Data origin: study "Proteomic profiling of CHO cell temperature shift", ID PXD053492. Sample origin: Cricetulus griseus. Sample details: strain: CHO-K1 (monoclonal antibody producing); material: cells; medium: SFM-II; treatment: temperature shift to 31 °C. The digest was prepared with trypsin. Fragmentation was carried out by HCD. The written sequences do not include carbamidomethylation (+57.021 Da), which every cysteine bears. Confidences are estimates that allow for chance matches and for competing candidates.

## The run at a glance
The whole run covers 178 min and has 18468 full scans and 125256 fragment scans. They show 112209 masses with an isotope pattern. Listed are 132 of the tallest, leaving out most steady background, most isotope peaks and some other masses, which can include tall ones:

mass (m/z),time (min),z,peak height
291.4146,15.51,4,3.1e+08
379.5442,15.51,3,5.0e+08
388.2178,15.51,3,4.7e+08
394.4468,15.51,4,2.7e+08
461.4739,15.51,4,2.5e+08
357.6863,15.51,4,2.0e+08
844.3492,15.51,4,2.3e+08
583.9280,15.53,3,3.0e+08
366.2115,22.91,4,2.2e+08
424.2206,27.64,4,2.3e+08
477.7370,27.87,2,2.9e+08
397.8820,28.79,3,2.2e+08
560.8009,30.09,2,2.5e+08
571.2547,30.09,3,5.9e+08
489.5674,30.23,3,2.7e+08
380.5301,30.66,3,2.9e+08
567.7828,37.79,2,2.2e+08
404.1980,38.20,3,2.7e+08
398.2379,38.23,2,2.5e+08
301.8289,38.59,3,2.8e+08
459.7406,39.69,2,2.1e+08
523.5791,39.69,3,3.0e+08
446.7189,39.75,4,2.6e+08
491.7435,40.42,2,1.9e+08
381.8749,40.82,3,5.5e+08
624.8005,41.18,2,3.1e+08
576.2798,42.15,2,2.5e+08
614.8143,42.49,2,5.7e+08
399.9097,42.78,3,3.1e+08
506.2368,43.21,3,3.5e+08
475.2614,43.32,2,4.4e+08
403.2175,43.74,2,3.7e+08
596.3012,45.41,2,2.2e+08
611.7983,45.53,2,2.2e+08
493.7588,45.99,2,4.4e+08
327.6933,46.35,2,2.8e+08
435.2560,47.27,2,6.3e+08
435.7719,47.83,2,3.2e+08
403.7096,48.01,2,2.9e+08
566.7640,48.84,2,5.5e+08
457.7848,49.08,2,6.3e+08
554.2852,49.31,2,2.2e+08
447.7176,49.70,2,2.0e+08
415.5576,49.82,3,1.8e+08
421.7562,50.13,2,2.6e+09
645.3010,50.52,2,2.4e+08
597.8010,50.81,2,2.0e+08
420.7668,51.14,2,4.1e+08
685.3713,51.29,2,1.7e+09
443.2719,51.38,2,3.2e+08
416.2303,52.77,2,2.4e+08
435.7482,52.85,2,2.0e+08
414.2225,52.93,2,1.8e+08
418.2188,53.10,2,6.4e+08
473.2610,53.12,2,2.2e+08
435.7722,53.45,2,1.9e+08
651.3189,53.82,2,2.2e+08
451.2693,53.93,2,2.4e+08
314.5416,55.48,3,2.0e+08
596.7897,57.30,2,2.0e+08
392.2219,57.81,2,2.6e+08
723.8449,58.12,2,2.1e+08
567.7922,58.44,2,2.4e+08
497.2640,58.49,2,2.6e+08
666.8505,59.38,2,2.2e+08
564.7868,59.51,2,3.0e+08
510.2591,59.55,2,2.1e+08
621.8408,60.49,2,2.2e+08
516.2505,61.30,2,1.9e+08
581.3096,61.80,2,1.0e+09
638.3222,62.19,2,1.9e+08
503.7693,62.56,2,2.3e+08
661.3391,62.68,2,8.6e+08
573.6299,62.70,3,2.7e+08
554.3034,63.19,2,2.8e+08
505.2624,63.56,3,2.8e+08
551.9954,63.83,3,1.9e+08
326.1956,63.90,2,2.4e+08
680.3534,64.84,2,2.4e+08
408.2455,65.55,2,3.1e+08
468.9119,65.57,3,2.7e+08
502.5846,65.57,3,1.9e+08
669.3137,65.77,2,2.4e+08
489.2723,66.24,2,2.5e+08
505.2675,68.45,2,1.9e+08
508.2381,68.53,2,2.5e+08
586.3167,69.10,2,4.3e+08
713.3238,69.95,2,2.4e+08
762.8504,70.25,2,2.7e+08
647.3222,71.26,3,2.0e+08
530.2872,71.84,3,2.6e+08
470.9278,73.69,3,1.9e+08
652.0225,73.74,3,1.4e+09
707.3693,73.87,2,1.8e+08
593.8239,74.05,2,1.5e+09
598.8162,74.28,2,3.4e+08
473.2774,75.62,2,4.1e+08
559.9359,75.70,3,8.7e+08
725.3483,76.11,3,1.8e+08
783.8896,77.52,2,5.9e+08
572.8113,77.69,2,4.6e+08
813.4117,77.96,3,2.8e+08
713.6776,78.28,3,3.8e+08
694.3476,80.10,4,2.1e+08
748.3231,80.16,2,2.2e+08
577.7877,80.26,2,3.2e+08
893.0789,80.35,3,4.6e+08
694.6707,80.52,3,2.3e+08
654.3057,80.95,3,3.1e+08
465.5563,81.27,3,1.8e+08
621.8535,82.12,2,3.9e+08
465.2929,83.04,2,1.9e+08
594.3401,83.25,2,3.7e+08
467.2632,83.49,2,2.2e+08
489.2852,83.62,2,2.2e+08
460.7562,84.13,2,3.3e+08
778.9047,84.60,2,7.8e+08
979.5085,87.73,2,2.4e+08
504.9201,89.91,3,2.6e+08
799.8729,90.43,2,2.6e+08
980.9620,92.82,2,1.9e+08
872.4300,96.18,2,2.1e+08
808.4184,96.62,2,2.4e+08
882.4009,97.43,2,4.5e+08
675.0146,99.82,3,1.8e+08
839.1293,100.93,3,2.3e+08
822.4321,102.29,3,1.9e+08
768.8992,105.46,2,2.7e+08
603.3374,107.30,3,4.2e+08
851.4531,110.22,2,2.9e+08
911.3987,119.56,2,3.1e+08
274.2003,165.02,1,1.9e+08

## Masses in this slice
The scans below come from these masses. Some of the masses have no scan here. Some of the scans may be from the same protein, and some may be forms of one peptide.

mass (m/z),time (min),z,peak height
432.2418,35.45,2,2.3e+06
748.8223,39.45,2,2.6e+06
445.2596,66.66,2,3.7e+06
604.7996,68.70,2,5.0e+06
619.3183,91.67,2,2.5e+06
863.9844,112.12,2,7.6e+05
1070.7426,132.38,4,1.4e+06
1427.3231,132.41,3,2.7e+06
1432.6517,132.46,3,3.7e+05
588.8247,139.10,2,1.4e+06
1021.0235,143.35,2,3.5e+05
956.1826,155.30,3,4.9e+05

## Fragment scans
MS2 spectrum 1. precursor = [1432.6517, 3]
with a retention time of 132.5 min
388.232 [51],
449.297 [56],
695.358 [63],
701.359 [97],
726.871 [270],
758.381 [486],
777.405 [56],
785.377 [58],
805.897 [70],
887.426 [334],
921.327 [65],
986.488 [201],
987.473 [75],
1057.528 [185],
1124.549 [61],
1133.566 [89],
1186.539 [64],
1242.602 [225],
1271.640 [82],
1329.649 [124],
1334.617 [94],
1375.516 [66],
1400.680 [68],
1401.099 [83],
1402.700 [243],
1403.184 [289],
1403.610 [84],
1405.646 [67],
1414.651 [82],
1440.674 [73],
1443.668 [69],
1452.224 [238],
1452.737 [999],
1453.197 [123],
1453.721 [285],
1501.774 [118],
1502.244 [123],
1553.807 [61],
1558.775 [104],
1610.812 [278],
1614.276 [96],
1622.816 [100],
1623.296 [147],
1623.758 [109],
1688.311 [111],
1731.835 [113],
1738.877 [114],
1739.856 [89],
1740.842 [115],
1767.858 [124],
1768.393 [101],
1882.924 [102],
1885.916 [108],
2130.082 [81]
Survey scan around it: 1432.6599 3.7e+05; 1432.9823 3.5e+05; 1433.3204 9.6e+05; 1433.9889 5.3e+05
Proposed sequence: EM[Oxidation]QENDASMQNVVFDYLHATAFQGTPLGQAVEGPSENVR
Confidence: probable
From: Cytochrome b-c1 complex subunit 1, mitochondrial (LOC100766805, A0A8C2QNC2)
Assignments:
y14+ 1452.74
y7+ 758.38
y8+ 887.43
y16+ 1610.81
y14++ 726.87
y26++ 1402.70
y27++ 1452.22
y12+ 1242.60
y9+ 986.49
y10+ 1057.53
y28++ 1501.77
y17+ 1738.88
y32++ 1731.84
y31++ 1688.31
y18+ 1885.92
y29++ 1558.78
y30++ 1622.82
y6+ 701.36
y30-NH3++ 1614.28
y22++ 1133.57
y24++ 1271.64
y16++ 805.90
b12-H2O+ 1375.52
b8+ 921.33
y15+ 1553.81
y22-H2O++ 1124.55
y15++ 777.41
y3+ 388.23

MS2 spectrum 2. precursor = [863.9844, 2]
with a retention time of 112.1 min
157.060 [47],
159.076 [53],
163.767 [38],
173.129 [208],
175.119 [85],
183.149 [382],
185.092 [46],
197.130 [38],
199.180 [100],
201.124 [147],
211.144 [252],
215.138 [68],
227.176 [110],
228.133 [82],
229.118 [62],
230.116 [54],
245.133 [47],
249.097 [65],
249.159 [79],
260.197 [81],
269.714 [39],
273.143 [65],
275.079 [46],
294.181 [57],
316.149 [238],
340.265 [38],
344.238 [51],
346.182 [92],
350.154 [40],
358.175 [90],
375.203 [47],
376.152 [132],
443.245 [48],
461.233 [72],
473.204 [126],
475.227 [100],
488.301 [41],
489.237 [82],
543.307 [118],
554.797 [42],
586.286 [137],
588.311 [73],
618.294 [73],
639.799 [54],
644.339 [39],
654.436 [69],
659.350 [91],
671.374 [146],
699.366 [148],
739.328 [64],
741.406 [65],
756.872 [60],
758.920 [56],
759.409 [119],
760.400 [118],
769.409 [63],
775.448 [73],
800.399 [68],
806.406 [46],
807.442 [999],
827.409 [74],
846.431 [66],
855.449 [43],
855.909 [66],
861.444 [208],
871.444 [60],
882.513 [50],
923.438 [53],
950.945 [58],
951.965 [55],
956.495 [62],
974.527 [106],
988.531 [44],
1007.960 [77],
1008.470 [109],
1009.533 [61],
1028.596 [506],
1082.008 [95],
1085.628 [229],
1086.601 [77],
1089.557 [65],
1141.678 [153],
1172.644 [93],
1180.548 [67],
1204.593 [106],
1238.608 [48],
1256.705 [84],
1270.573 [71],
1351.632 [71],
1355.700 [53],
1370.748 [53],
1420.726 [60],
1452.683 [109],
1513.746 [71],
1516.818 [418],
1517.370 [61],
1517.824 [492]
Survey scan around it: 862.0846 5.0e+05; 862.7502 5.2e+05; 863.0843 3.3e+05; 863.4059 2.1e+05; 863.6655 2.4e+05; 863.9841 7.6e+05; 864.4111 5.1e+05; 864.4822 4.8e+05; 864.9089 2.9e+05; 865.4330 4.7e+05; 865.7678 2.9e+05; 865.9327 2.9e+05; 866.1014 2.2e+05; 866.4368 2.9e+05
Proposed sequence: LPPYDLPGVTSVVELK
Confidence: confident
From: Nuclear pore complex protein Nup160 (Nup160, A0A8C2MZK6)
Assignments:
y15++ 807.44
y10+ 1028.60
y14+ 13C 1517.82
y14+ 1516.82
a2+ 183.15
b2+ 211.14
y11+ 1141.68
b6+ 699.37
a6+ 671.37
b5+ 586.29
int(PYD) 376.15
int(PPYD) 473.20
int(PPY) 358.18
y12+ 1256.71
y2+ 260.20
y7+ 775.45
y14++ 758.92
y4+ 488.30

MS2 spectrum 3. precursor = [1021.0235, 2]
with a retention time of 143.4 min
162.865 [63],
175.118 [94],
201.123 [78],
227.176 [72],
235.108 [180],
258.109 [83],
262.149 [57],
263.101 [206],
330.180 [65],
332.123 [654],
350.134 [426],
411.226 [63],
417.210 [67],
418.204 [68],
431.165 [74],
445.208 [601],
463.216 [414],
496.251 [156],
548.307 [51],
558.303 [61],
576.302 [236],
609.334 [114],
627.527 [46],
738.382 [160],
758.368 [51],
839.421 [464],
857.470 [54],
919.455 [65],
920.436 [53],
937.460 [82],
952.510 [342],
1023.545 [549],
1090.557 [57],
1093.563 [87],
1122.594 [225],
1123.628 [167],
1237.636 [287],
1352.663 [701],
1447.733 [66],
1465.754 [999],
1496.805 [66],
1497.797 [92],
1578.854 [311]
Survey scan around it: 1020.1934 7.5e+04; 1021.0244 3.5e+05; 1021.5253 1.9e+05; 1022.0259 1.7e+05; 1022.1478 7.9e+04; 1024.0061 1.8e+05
Proposed sequence: DFSLILDDVAITELSFSR
Confidence: confident
From: Prohibitin (Phb2, A0A8C2QFN4)
Assignments:
y13+ 1465.75
y12+ 1352.66
b3-H2O+ 332.12
b4-H2O+ 445.21
y9+ 1023.55
y7+ 839.42
b3+ 350.13
b4+ 463.22
y8+ 952.51
y14+ 1578.85
y11+ 1237.64
b5+ 576.30
b2+ 263.10
a2+ 235.11
y6+ 738.38
y4+ 496.25
y5+ 609.33
y1+ 175.12
int(SL) 201.12
int(LI) 227.18
y13-H2O+ 1447.73
y2+ 262.15
a5+ 548.31

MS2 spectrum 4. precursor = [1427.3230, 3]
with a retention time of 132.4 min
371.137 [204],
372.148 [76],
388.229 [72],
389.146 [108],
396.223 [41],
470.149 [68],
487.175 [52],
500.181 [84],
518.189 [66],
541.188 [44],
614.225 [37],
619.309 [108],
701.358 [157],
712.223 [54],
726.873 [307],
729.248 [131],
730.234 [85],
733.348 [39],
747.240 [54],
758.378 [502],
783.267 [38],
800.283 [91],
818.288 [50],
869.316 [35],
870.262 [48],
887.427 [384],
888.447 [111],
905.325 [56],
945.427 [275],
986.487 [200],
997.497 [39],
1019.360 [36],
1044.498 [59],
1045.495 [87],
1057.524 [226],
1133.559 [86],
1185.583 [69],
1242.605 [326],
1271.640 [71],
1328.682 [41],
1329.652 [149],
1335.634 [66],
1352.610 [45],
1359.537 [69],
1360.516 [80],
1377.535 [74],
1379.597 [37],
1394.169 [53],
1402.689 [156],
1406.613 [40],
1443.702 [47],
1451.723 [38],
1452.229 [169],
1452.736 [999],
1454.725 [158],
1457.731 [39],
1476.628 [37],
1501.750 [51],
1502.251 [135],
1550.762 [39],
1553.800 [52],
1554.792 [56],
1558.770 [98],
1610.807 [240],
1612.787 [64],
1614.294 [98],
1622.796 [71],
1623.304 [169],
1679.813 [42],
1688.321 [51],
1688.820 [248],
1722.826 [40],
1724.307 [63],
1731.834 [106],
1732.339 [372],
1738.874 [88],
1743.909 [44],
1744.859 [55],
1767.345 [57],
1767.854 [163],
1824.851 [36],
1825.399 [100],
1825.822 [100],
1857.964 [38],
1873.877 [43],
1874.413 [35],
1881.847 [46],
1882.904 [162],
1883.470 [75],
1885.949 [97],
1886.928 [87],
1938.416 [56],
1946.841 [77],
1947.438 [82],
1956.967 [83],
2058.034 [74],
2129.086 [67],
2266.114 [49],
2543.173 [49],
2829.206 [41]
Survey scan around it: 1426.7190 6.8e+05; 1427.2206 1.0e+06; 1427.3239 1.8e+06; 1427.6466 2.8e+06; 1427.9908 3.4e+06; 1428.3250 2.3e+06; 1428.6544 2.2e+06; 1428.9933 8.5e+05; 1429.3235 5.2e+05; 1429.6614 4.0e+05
Relative to scan 1, this peptide measures about 15.99 Da lighter. The peaks in common include scan 1's y24++, y26++, y27++, y28++, y29++, y30++, y31++ and y32++. Shifted by that mass: scan 1's b8+ to 905.33.
Proposed sequence: EMQENDASMQNVVFDYLHATAFQGTPLGQAVEGPSENVR
Confidence: confident
From: Cytochrome b-c1 complex subunit 1, mitochondrial (LOC100766805, A0A8C2QNC2)
Assignments:
y14+ 1452.74
y7+ 758.38
y8+ 887.43
y32++ 13C 1732.34
y12+ 1242.61
y14++ 726.87
y16+ 1610.81
y10+ 1057.52
b3-H2O+ 371.14
y9+ 986.49
y30++ 13C 1623.30
y27++ 1452.23
y33++ 13C 1767.85
y6+ 701.36
y26++ 1402.69
y28++ 13C 1502.25
b6-H2O+ 729.25
b3+ 389.15
y32++ 1731.83
y30-NH3++ 1614.29
y29++ 1558.77
y18+ 1885.95
b7-H2O+ 800.28
y17+ 1738.87
y22++ 1133.56
b6-NH3+ 730.23
b4-H2O+ 500.18
y19+ 1956.97
b12-NH3+ 1360.52
int(QEN) 372.15
b12+ 1377.54
y20+ 2058.03
y3+ 388.23
y24++ 1271.64
y30++ 1622.80
b12-H2O+ 1359.54
y11+ 1185.58
b4+ 518.19
y33++ 1767.35
b8+ 905.33
y15+ 13C 1554.79
y26-NH3++ 1394.17
int(QEND) 487.18
y15+ 1553.80
y31++ 1688.32
y28++ 1501.75
b7+ 818.29
y22+ 2266.11
y27-NH3++ 1443.70
y31-NH3++ 1679.81
int(PLGQ) 396.22
y32-H2O++ 1722.83
b5-H2O+ 614.23
y34++ 1824.85
Probable second peptide in the scan: NIQVDEANLLTWQGLIVPDNPPYDK, 2+, precursor 1426.72. Ions: y5+ 619.31, y6+ 733.35, y8+ 945.43, b9+ 997.50, y9+ 1044.50

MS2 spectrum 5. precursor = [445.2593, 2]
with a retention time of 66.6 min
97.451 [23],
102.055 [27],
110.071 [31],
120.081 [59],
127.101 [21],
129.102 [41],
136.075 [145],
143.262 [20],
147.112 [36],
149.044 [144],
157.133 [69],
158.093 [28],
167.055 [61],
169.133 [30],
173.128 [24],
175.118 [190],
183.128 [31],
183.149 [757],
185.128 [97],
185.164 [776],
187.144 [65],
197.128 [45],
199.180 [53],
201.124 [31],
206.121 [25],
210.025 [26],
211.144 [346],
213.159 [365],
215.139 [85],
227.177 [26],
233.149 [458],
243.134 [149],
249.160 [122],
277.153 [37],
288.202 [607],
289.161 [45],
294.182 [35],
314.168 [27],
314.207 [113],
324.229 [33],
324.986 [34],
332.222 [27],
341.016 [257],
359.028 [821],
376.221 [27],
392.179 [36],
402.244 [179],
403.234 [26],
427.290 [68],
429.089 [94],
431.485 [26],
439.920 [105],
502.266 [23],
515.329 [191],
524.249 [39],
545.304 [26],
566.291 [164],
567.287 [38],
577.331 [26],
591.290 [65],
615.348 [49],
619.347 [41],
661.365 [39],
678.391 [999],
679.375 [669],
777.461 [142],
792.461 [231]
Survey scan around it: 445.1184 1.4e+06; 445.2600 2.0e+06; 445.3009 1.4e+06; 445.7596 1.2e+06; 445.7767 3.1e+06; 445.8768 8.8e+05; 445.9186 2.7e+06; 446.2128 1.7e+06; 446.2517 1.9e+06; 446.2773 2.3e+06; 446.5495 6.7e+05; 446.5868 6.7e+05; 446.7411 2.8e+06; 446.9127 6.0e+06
Proposed sequence: PIIYDIR
Confidence: confident
From: Prohibitin (Phb2, A0A8C2QFN4)
Assignments:
a2+ 183.15
y5+ 679.38
y2+ 288.20
b2+ 211.14
y6+ 792.46
y1+ 175.12
y4+ 566.29
imm. Y 136.08
y5-H2O+ 661.37
int(IYD) 392.18
b3+ 324.23
y1-NH3+ 158.09
y3+ 403.23

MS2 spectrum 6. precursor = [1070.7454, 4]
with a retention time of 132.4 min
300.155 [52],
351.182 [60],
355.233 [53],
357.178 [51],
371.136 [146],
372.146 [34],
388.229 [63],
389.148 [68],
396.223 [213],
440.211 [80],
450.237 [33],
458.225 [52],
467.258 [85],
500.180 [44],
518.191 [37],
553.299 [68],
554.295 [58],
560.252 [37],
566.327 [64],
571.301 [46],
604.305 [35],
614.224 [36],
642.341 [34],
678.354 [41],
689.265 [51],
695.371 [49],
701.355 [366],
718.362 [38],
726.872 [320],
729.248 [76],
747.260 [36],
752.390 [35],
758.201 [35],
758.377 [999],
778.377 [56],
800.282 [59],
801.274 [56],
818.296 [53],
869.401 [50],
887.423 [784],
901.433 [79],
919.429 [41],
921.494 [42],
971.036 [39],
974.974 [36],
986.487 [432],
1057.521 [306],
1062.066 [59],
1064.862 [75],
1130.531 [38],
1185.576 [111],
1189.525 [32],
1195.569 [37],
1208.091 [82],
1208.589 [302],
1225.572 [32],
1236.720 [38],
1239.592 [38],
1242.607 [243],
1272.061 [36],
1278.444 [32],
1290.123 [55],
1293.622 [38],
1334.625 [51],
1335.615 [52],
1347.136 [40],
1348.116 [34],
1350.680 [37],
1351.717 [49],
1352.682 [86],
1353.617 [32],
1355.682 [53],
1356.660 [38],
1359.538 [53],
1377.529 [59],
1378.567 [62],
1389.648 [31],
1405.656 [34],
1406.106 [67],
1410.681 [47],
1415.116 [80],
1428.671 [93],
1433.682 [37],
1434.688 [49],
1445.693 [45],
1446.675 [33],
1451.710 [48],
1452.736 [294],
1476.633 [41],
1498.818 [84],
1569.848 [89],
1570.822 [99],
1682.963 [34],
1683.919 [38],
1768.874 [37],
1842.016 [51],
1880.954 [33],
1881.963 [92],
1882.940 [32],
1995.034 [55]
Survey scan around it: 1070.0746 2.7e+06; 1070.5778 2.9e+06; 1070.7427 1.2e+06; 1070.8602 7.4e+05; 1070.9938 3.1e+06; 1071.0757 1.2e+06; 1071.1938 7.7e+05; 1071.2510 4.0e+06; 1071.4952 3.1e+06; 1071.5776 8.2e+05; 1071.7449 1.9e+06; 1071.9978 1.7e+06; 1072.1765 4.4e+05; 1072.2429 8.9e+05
Same neutral mass as scan 4, in a different charge state and at about the same time. Recurring here: that scan's y7+, y8+, y9+, y10+, y11+, y12+, y14+ and y14++.
Proposed sequence: EMQENDASMQNVVFDYLHATAFQGTPLGQAVEGPSENVR
Confidence: probable
From: Cytochrome b-c1 complex subunit 1, mitochondrial (LOC100766805, A0A8C2QNC2)
Assignments:
y7+ 758.38
y8+ 887.42
y9+ 986.49
y6+ 701.36
y14++ 726.87
y10+ 1057.52
y14+ 1452.74
y12+ 1242.61
int(PLGQ) 396.22
b3-H2O+ 371.14
y11+ 1185.58
int(PLGQA) 467.26
b6-H2O+ 729.25
b3+ 389.15
b25-NH3++ 1406.11
int(PLGQAV) 566.33
y3+ 388.23
y6++ 351.18
b12+ 1377.53
b7-H2O+ 800.28
b7-NH3+ 801.27
b7+ 818.30
y13+ 1355.68
b12-H2O+ 1359.54
int(AVE) 300.16
int(AVEG) 357.18
y8-H2O+ 869.40
b4-H2O+ 500.18
y13++ 678.35
y14-NH3++ 718.36
b4+ 518.19
b6+ 747.26
b5-H2O+ 614.22
y5+ 604.31
y12-NH3+ 1225.57

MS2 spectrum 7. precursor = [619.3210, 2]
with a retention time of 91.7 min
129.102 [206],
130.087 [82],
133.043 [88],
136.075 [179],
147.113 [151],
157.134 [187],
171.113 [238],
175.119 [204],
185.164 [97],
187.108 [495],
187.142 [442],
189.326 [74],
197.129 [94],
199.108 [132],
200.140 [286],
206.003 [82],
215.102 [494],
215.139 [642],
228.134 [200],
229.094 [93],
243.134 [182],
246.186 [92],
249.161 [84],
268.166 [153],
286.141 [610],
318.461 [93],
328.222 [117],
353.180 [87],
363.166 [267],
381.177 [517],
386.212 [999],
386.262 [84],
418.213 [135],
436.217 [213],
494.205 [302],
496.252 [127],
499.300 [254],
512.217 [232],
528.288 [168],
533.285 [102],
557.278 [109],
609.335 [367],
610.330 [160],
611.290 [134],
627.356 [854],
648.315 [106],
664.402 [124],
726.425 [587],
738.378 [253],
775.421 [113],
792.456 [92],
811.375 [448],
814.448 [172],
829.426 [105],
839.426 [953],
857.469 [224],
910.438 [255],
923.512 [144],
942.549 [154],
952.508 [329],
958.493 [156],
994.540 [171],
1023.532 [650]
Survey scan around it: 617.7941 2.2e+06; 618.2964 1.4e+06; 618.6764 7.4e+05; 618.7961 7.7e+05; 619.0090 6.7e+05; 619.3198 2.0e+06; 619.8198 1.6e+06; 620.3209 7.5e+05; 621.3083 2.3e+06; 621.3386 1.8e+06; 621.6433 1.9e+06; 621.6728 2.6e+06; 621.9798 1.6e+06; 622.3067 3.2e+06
Against scan 3, this peptide measures about 803.40 Da lighter. Shared peaks include scan 3's y1+, y4+, y5+, y6+, y7+ and y8+.
Proposed sequence: DVAITELSFSR
Confidence: confident
From: Prohibitin (Phb2, A0A8C2QFN4)
Assignments:
y7+ 839.43
b3+ 286.14
a2+ 187.11
b2+ 215.10
y5+ 609.34
y8+ 952.51
y6+ 738.38
y1+ 175.12
b9-H2O+ 958.49
y4+ 496.25
b8+ 829.43

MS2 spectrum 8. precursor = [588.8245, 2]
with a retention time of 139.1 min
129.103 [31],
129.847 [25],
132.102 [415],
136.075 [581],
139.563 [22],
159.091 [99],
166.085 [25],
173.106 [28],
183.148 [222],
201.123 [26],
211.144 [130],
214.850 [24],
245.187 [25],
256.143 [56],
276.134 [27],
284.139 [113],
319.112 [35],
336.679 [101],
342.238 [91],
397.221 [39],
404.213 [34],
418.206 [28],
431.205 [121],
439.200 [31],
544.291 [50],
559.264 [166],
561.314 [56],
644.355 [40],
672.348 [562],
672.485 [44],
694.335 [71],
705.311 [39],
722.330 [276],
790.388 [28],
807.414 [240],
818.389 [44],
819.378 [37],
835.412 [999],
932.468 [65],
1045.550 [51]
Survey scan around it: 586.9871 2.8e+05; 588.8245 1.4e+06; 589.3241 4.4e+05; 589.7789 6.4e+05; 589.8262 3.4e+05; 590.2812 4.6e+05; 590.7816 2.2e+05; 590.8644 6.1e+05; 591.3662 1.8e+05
Proposed sequence: IPWFQYPII
Confidence: confident
From: Prohibitin (Phb2, A0A8C2QFN4)
Assignments:
b6+ 835.41
imm. Y 136.08
b5+ 672.35
y1+ 132.10
int(PWFQY) 722.33
a6+ 807.41
a2+ 183.15
int(PWFQ) 559.26
b2+ 211.14
int(PWF) 431.21
int(PW) 284.14
imm. W 159.09
y3+ 342.24
b7+ 932.47
int(PW-CO) 256.14
b8+ 1045.55
b4+ 544.29
b6-NH3+ 818.39
a5+ 644.36
b3+ 397.22
int(PWFQYP) 819.38
int(FQY) 439.20
int(FQ) 276.13
y2+ 245.19

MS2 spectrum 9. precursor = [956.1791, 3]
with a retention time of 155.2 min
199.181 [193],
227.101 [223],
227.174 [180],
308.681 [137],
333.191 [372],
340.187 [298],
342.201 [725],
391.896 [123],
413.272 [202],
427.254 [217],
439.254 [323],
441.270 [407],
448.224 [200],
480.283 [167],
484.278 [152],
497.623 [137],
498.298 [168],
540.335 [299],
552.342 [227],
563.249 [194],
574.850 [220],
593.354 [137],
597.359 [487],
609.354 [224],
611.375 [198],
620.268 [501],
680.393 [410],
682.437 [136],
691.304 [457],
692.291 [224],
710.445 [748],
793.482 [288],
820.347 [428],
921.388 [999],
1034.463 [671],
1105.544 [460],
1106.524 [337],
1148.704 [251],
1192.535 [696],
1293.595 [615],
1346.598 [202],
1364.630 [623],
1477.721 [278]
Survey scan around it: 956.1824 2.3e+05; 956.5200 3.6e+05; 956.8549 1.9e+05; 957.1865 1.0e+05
Proposed sequence: LLDVVGLPELVIQLATSAITEAGDDWK
Confidence: confident
From: Nuclear pore complex protein Nup160 (Nup160, A0A8C2MZK6)
Assignments:
y8+ 921.39
b7+ 710.45
b3+ 342.20
y11+ 1192.54
y9+ 1034.46
y13+ 1364.63
y12+ 1293.60
y5+ 620.27
b6+ 597.36
y6+ 691.30
y7+ 820.35
int(PELVIQ) 680.39
b4+ 441.27
y2+ 333.19
int(PELV) 439.25
b5+ 540.34
int(LPE) 340.19
y14+ 1477.72
b11+ 1148.70
int(PELVI) 552.34
int(PE) 227.10
int(LDVV) 427.25
a4+ 413.27
y13-H2O+ 1346.60
y3+ 448.22
y4+ 563.25
a2+ 199.18
b2+ 227.17

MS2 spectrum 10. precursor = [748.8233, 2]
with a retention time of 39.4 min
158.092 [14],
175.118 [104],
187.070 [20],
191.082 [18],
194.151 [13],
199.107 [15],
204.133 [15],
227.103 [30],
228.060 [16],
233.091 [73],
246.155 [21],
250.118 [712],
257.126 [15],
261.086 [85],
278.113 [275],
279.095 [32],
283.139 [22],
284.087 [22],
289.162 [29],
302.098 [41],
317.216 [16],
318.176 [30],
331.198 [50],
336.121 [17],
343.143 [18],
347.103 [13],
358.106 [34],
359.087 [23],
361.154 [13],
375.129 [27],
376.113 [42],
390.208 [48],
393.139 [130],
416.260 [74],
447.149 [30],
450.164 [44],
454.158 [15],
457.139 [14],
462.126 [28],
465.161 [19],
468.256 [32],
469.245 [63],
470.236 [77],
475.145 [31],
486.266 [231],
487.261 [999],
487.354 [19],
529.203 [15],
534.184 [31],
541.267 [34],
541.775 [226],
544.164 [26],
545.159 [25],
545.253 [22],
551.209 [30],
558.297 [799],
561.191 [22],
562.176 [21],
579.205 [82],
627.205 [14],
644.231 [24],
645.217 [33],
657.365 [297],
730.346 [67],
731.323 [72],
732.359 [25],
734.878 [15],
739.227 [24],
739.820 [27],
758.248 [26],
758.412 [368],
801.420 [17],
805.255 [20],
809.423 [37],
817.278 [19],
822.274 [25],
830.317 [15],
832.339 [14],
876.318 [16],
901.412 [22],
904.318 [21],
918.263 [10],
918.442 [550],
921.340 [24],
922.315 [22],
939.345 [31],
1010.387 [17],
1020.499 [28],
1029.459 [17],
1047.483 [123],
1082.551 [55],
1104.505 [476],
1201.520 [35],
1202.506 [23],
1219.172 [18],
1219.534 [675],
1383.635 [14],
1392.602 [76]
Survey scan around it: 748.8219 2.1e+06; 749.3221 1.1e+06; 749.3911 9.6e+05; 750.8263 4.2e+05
Proposed sequence: NYDGECTVAPTNR
Confidence: confident
From: Nuclear pore complex protein Nup160 (Nup160, A0A8C2MZK6)
Assignments:
y4+ 487.26
y5+ 558.30
a2+ 250.12
y11+ 1219.53
y8+ 918.44
y10+ 1104.51
y7+ 758.41
y6+ 657.37
b2+ 278.11
b3+ 393.14
y9+ 1047.48
y1+ 175.12
b2-NH3+ 261.09
b5+ 579.21
y4-NH3+ 470.24
y4-H2O+ 469.25
y3+ 390.21
b4+ 450.16
b3-NH3+ 376.11
int(DGE) 302.10
y11-H2O+ 1201.52
y5-NH3+ 541.27
int(YD) 279.10
b8+ 939.35
a5+ 551.21
y2+ 289.16
int(DGEC) 462.13
b3-H2O+ 375.13
precursor-H2O++ 739.82
b7-H2O+ 822.27
b8-H2O+ 921.34
b6+ 739.23
y11-NH3+ 1202.51
b8-NH3+ 922.32
y8-NH3+ 901.41
int(DGE-H2O) 284.09
b5-H2O+ 561.19
b5-NH3+ 562.18
int(GE) 187.07
int(YDGE) 465.16
int(CTV-H2O) 343.14
int(YDG) 336.12
b9+ 1010.39
int(PT) 199.11
y1-NH3+ 158.09
int(CTV) 361.15
int(GEC) 347.10

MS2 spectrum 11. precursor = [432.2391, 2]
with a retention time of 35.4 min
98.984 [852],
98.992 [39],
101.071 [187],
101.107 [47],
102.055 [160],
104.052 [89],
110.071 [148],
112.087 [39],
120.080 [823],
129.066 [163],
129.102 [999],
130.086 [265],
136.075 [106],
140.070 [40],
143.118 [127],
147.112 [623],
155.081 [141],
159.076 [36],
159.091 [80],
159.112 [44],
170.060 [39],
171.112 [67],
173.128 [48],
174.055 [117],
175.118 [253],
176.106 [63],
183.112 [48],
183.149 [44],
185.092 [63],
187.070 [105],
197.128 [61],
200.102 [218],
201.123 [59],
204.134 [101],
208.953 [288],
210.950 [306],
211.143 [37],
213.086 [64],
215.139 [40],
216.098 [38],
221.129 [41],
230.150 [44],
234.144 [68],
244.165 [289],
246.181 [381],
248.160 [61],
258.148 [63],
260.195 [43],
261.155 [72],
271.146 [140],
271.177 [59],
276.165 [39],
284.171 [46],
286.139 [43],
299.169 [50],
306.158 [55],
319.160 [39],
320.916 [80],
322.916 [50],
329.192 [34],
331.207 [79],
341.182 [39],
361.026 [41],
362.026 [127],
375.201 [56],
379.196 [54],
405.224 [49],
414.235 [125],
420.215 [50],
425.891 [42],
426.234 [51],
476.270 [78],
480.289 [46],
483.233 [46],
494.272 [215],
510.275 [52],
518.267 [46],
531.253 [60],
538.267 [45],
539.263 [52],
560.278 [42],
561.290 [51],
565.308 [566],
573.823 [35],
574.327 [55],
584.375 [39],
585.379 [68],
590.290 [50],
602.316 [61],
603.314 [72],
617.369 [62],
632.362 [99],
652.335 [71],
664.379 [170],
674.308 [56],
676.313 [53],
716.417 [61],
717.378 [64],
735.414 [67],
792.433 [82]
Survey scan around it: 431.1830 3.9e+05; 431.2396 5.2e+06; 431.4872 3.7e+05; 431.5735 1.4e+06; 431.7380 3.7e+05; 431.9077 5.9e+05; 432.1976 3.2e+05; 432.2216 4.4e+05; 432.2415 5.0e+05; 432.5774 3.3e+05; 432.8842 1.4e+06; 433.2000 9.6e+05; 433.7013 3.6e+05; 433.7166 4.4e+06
Proposed sequence: AGAVAYGVR
Confidence: confident
From: Prohibitin (Phb2, A0A8C2QFN4)
Assignments:
y5+ 565.31
y1+ 175.12
b3+ 200.10
y4+ 494.27
a2+ 101.07
y6+ 664.38
b2+ 129.07
imm. Y 136.08
y8+ 792.43
y3+ 331.21
y7+ 735.41
a4+ 271.18
b7+ 590.29
b4+ 299.17
imm. R-NH3 112.09

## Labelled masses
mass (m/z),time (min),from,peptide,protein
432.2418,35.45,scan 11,AGAVAYGVR,Phb2
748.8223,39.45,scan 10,NYDGECTVAPTNR,Nup160
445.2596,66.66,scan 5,PIIYDIR,Phb2
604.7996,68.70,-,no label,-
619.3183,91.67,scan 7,DVAITELSFSR,Phb2
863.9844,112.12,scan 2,LPPYDLPGVTSVVELK,Nup160
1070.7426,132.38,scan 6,EMQENDASMQNVVFDYLHATAFQGTPLGQAVEGPSENVR,"Cytochrome b-c1 complex subunit 1, mitochondrial (A0A8C2QNC2)"
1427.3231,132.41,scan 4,EMQENDASMQNVVFDYLHATAFQGTPLGQAVEGPSENVR,"Cytochrome b-c1 complex subunit 1, mitochondrial (A0A8C2QNC2)"
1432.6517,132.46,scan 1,EM[Oxidation]QENDASMQNVVFDYLHATAFQGTPLGQAVEGPSENVR,"Cytochrome b-c1 complex subunit 1, mitochondrial (A0A8C2QNC2)"
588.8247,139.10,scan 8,IPWFQYPII,Phb2
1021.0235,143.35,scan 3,DFSLILDDVAITELSFSR,Phb2
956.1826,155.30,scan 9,LLDVVGLPELVIQLATSAITEAGDDWK,Nup160

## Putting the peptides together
- Scans 2, 9 and 10: 3 peptides of Nuclear pore complex protein Nup160 (Nup160, A0A8C2MZK6). These scans cover residues 209-224, 935-961 and 1127-1139 of its 1402 residues.
- Scans 3, 5, 7, 8 and 11: 5 peptides of Prohibitin (Phb2, A0A8C2QFN4). These scans cover residues 29-37, 72-84 and 174-191 of its 298 residues.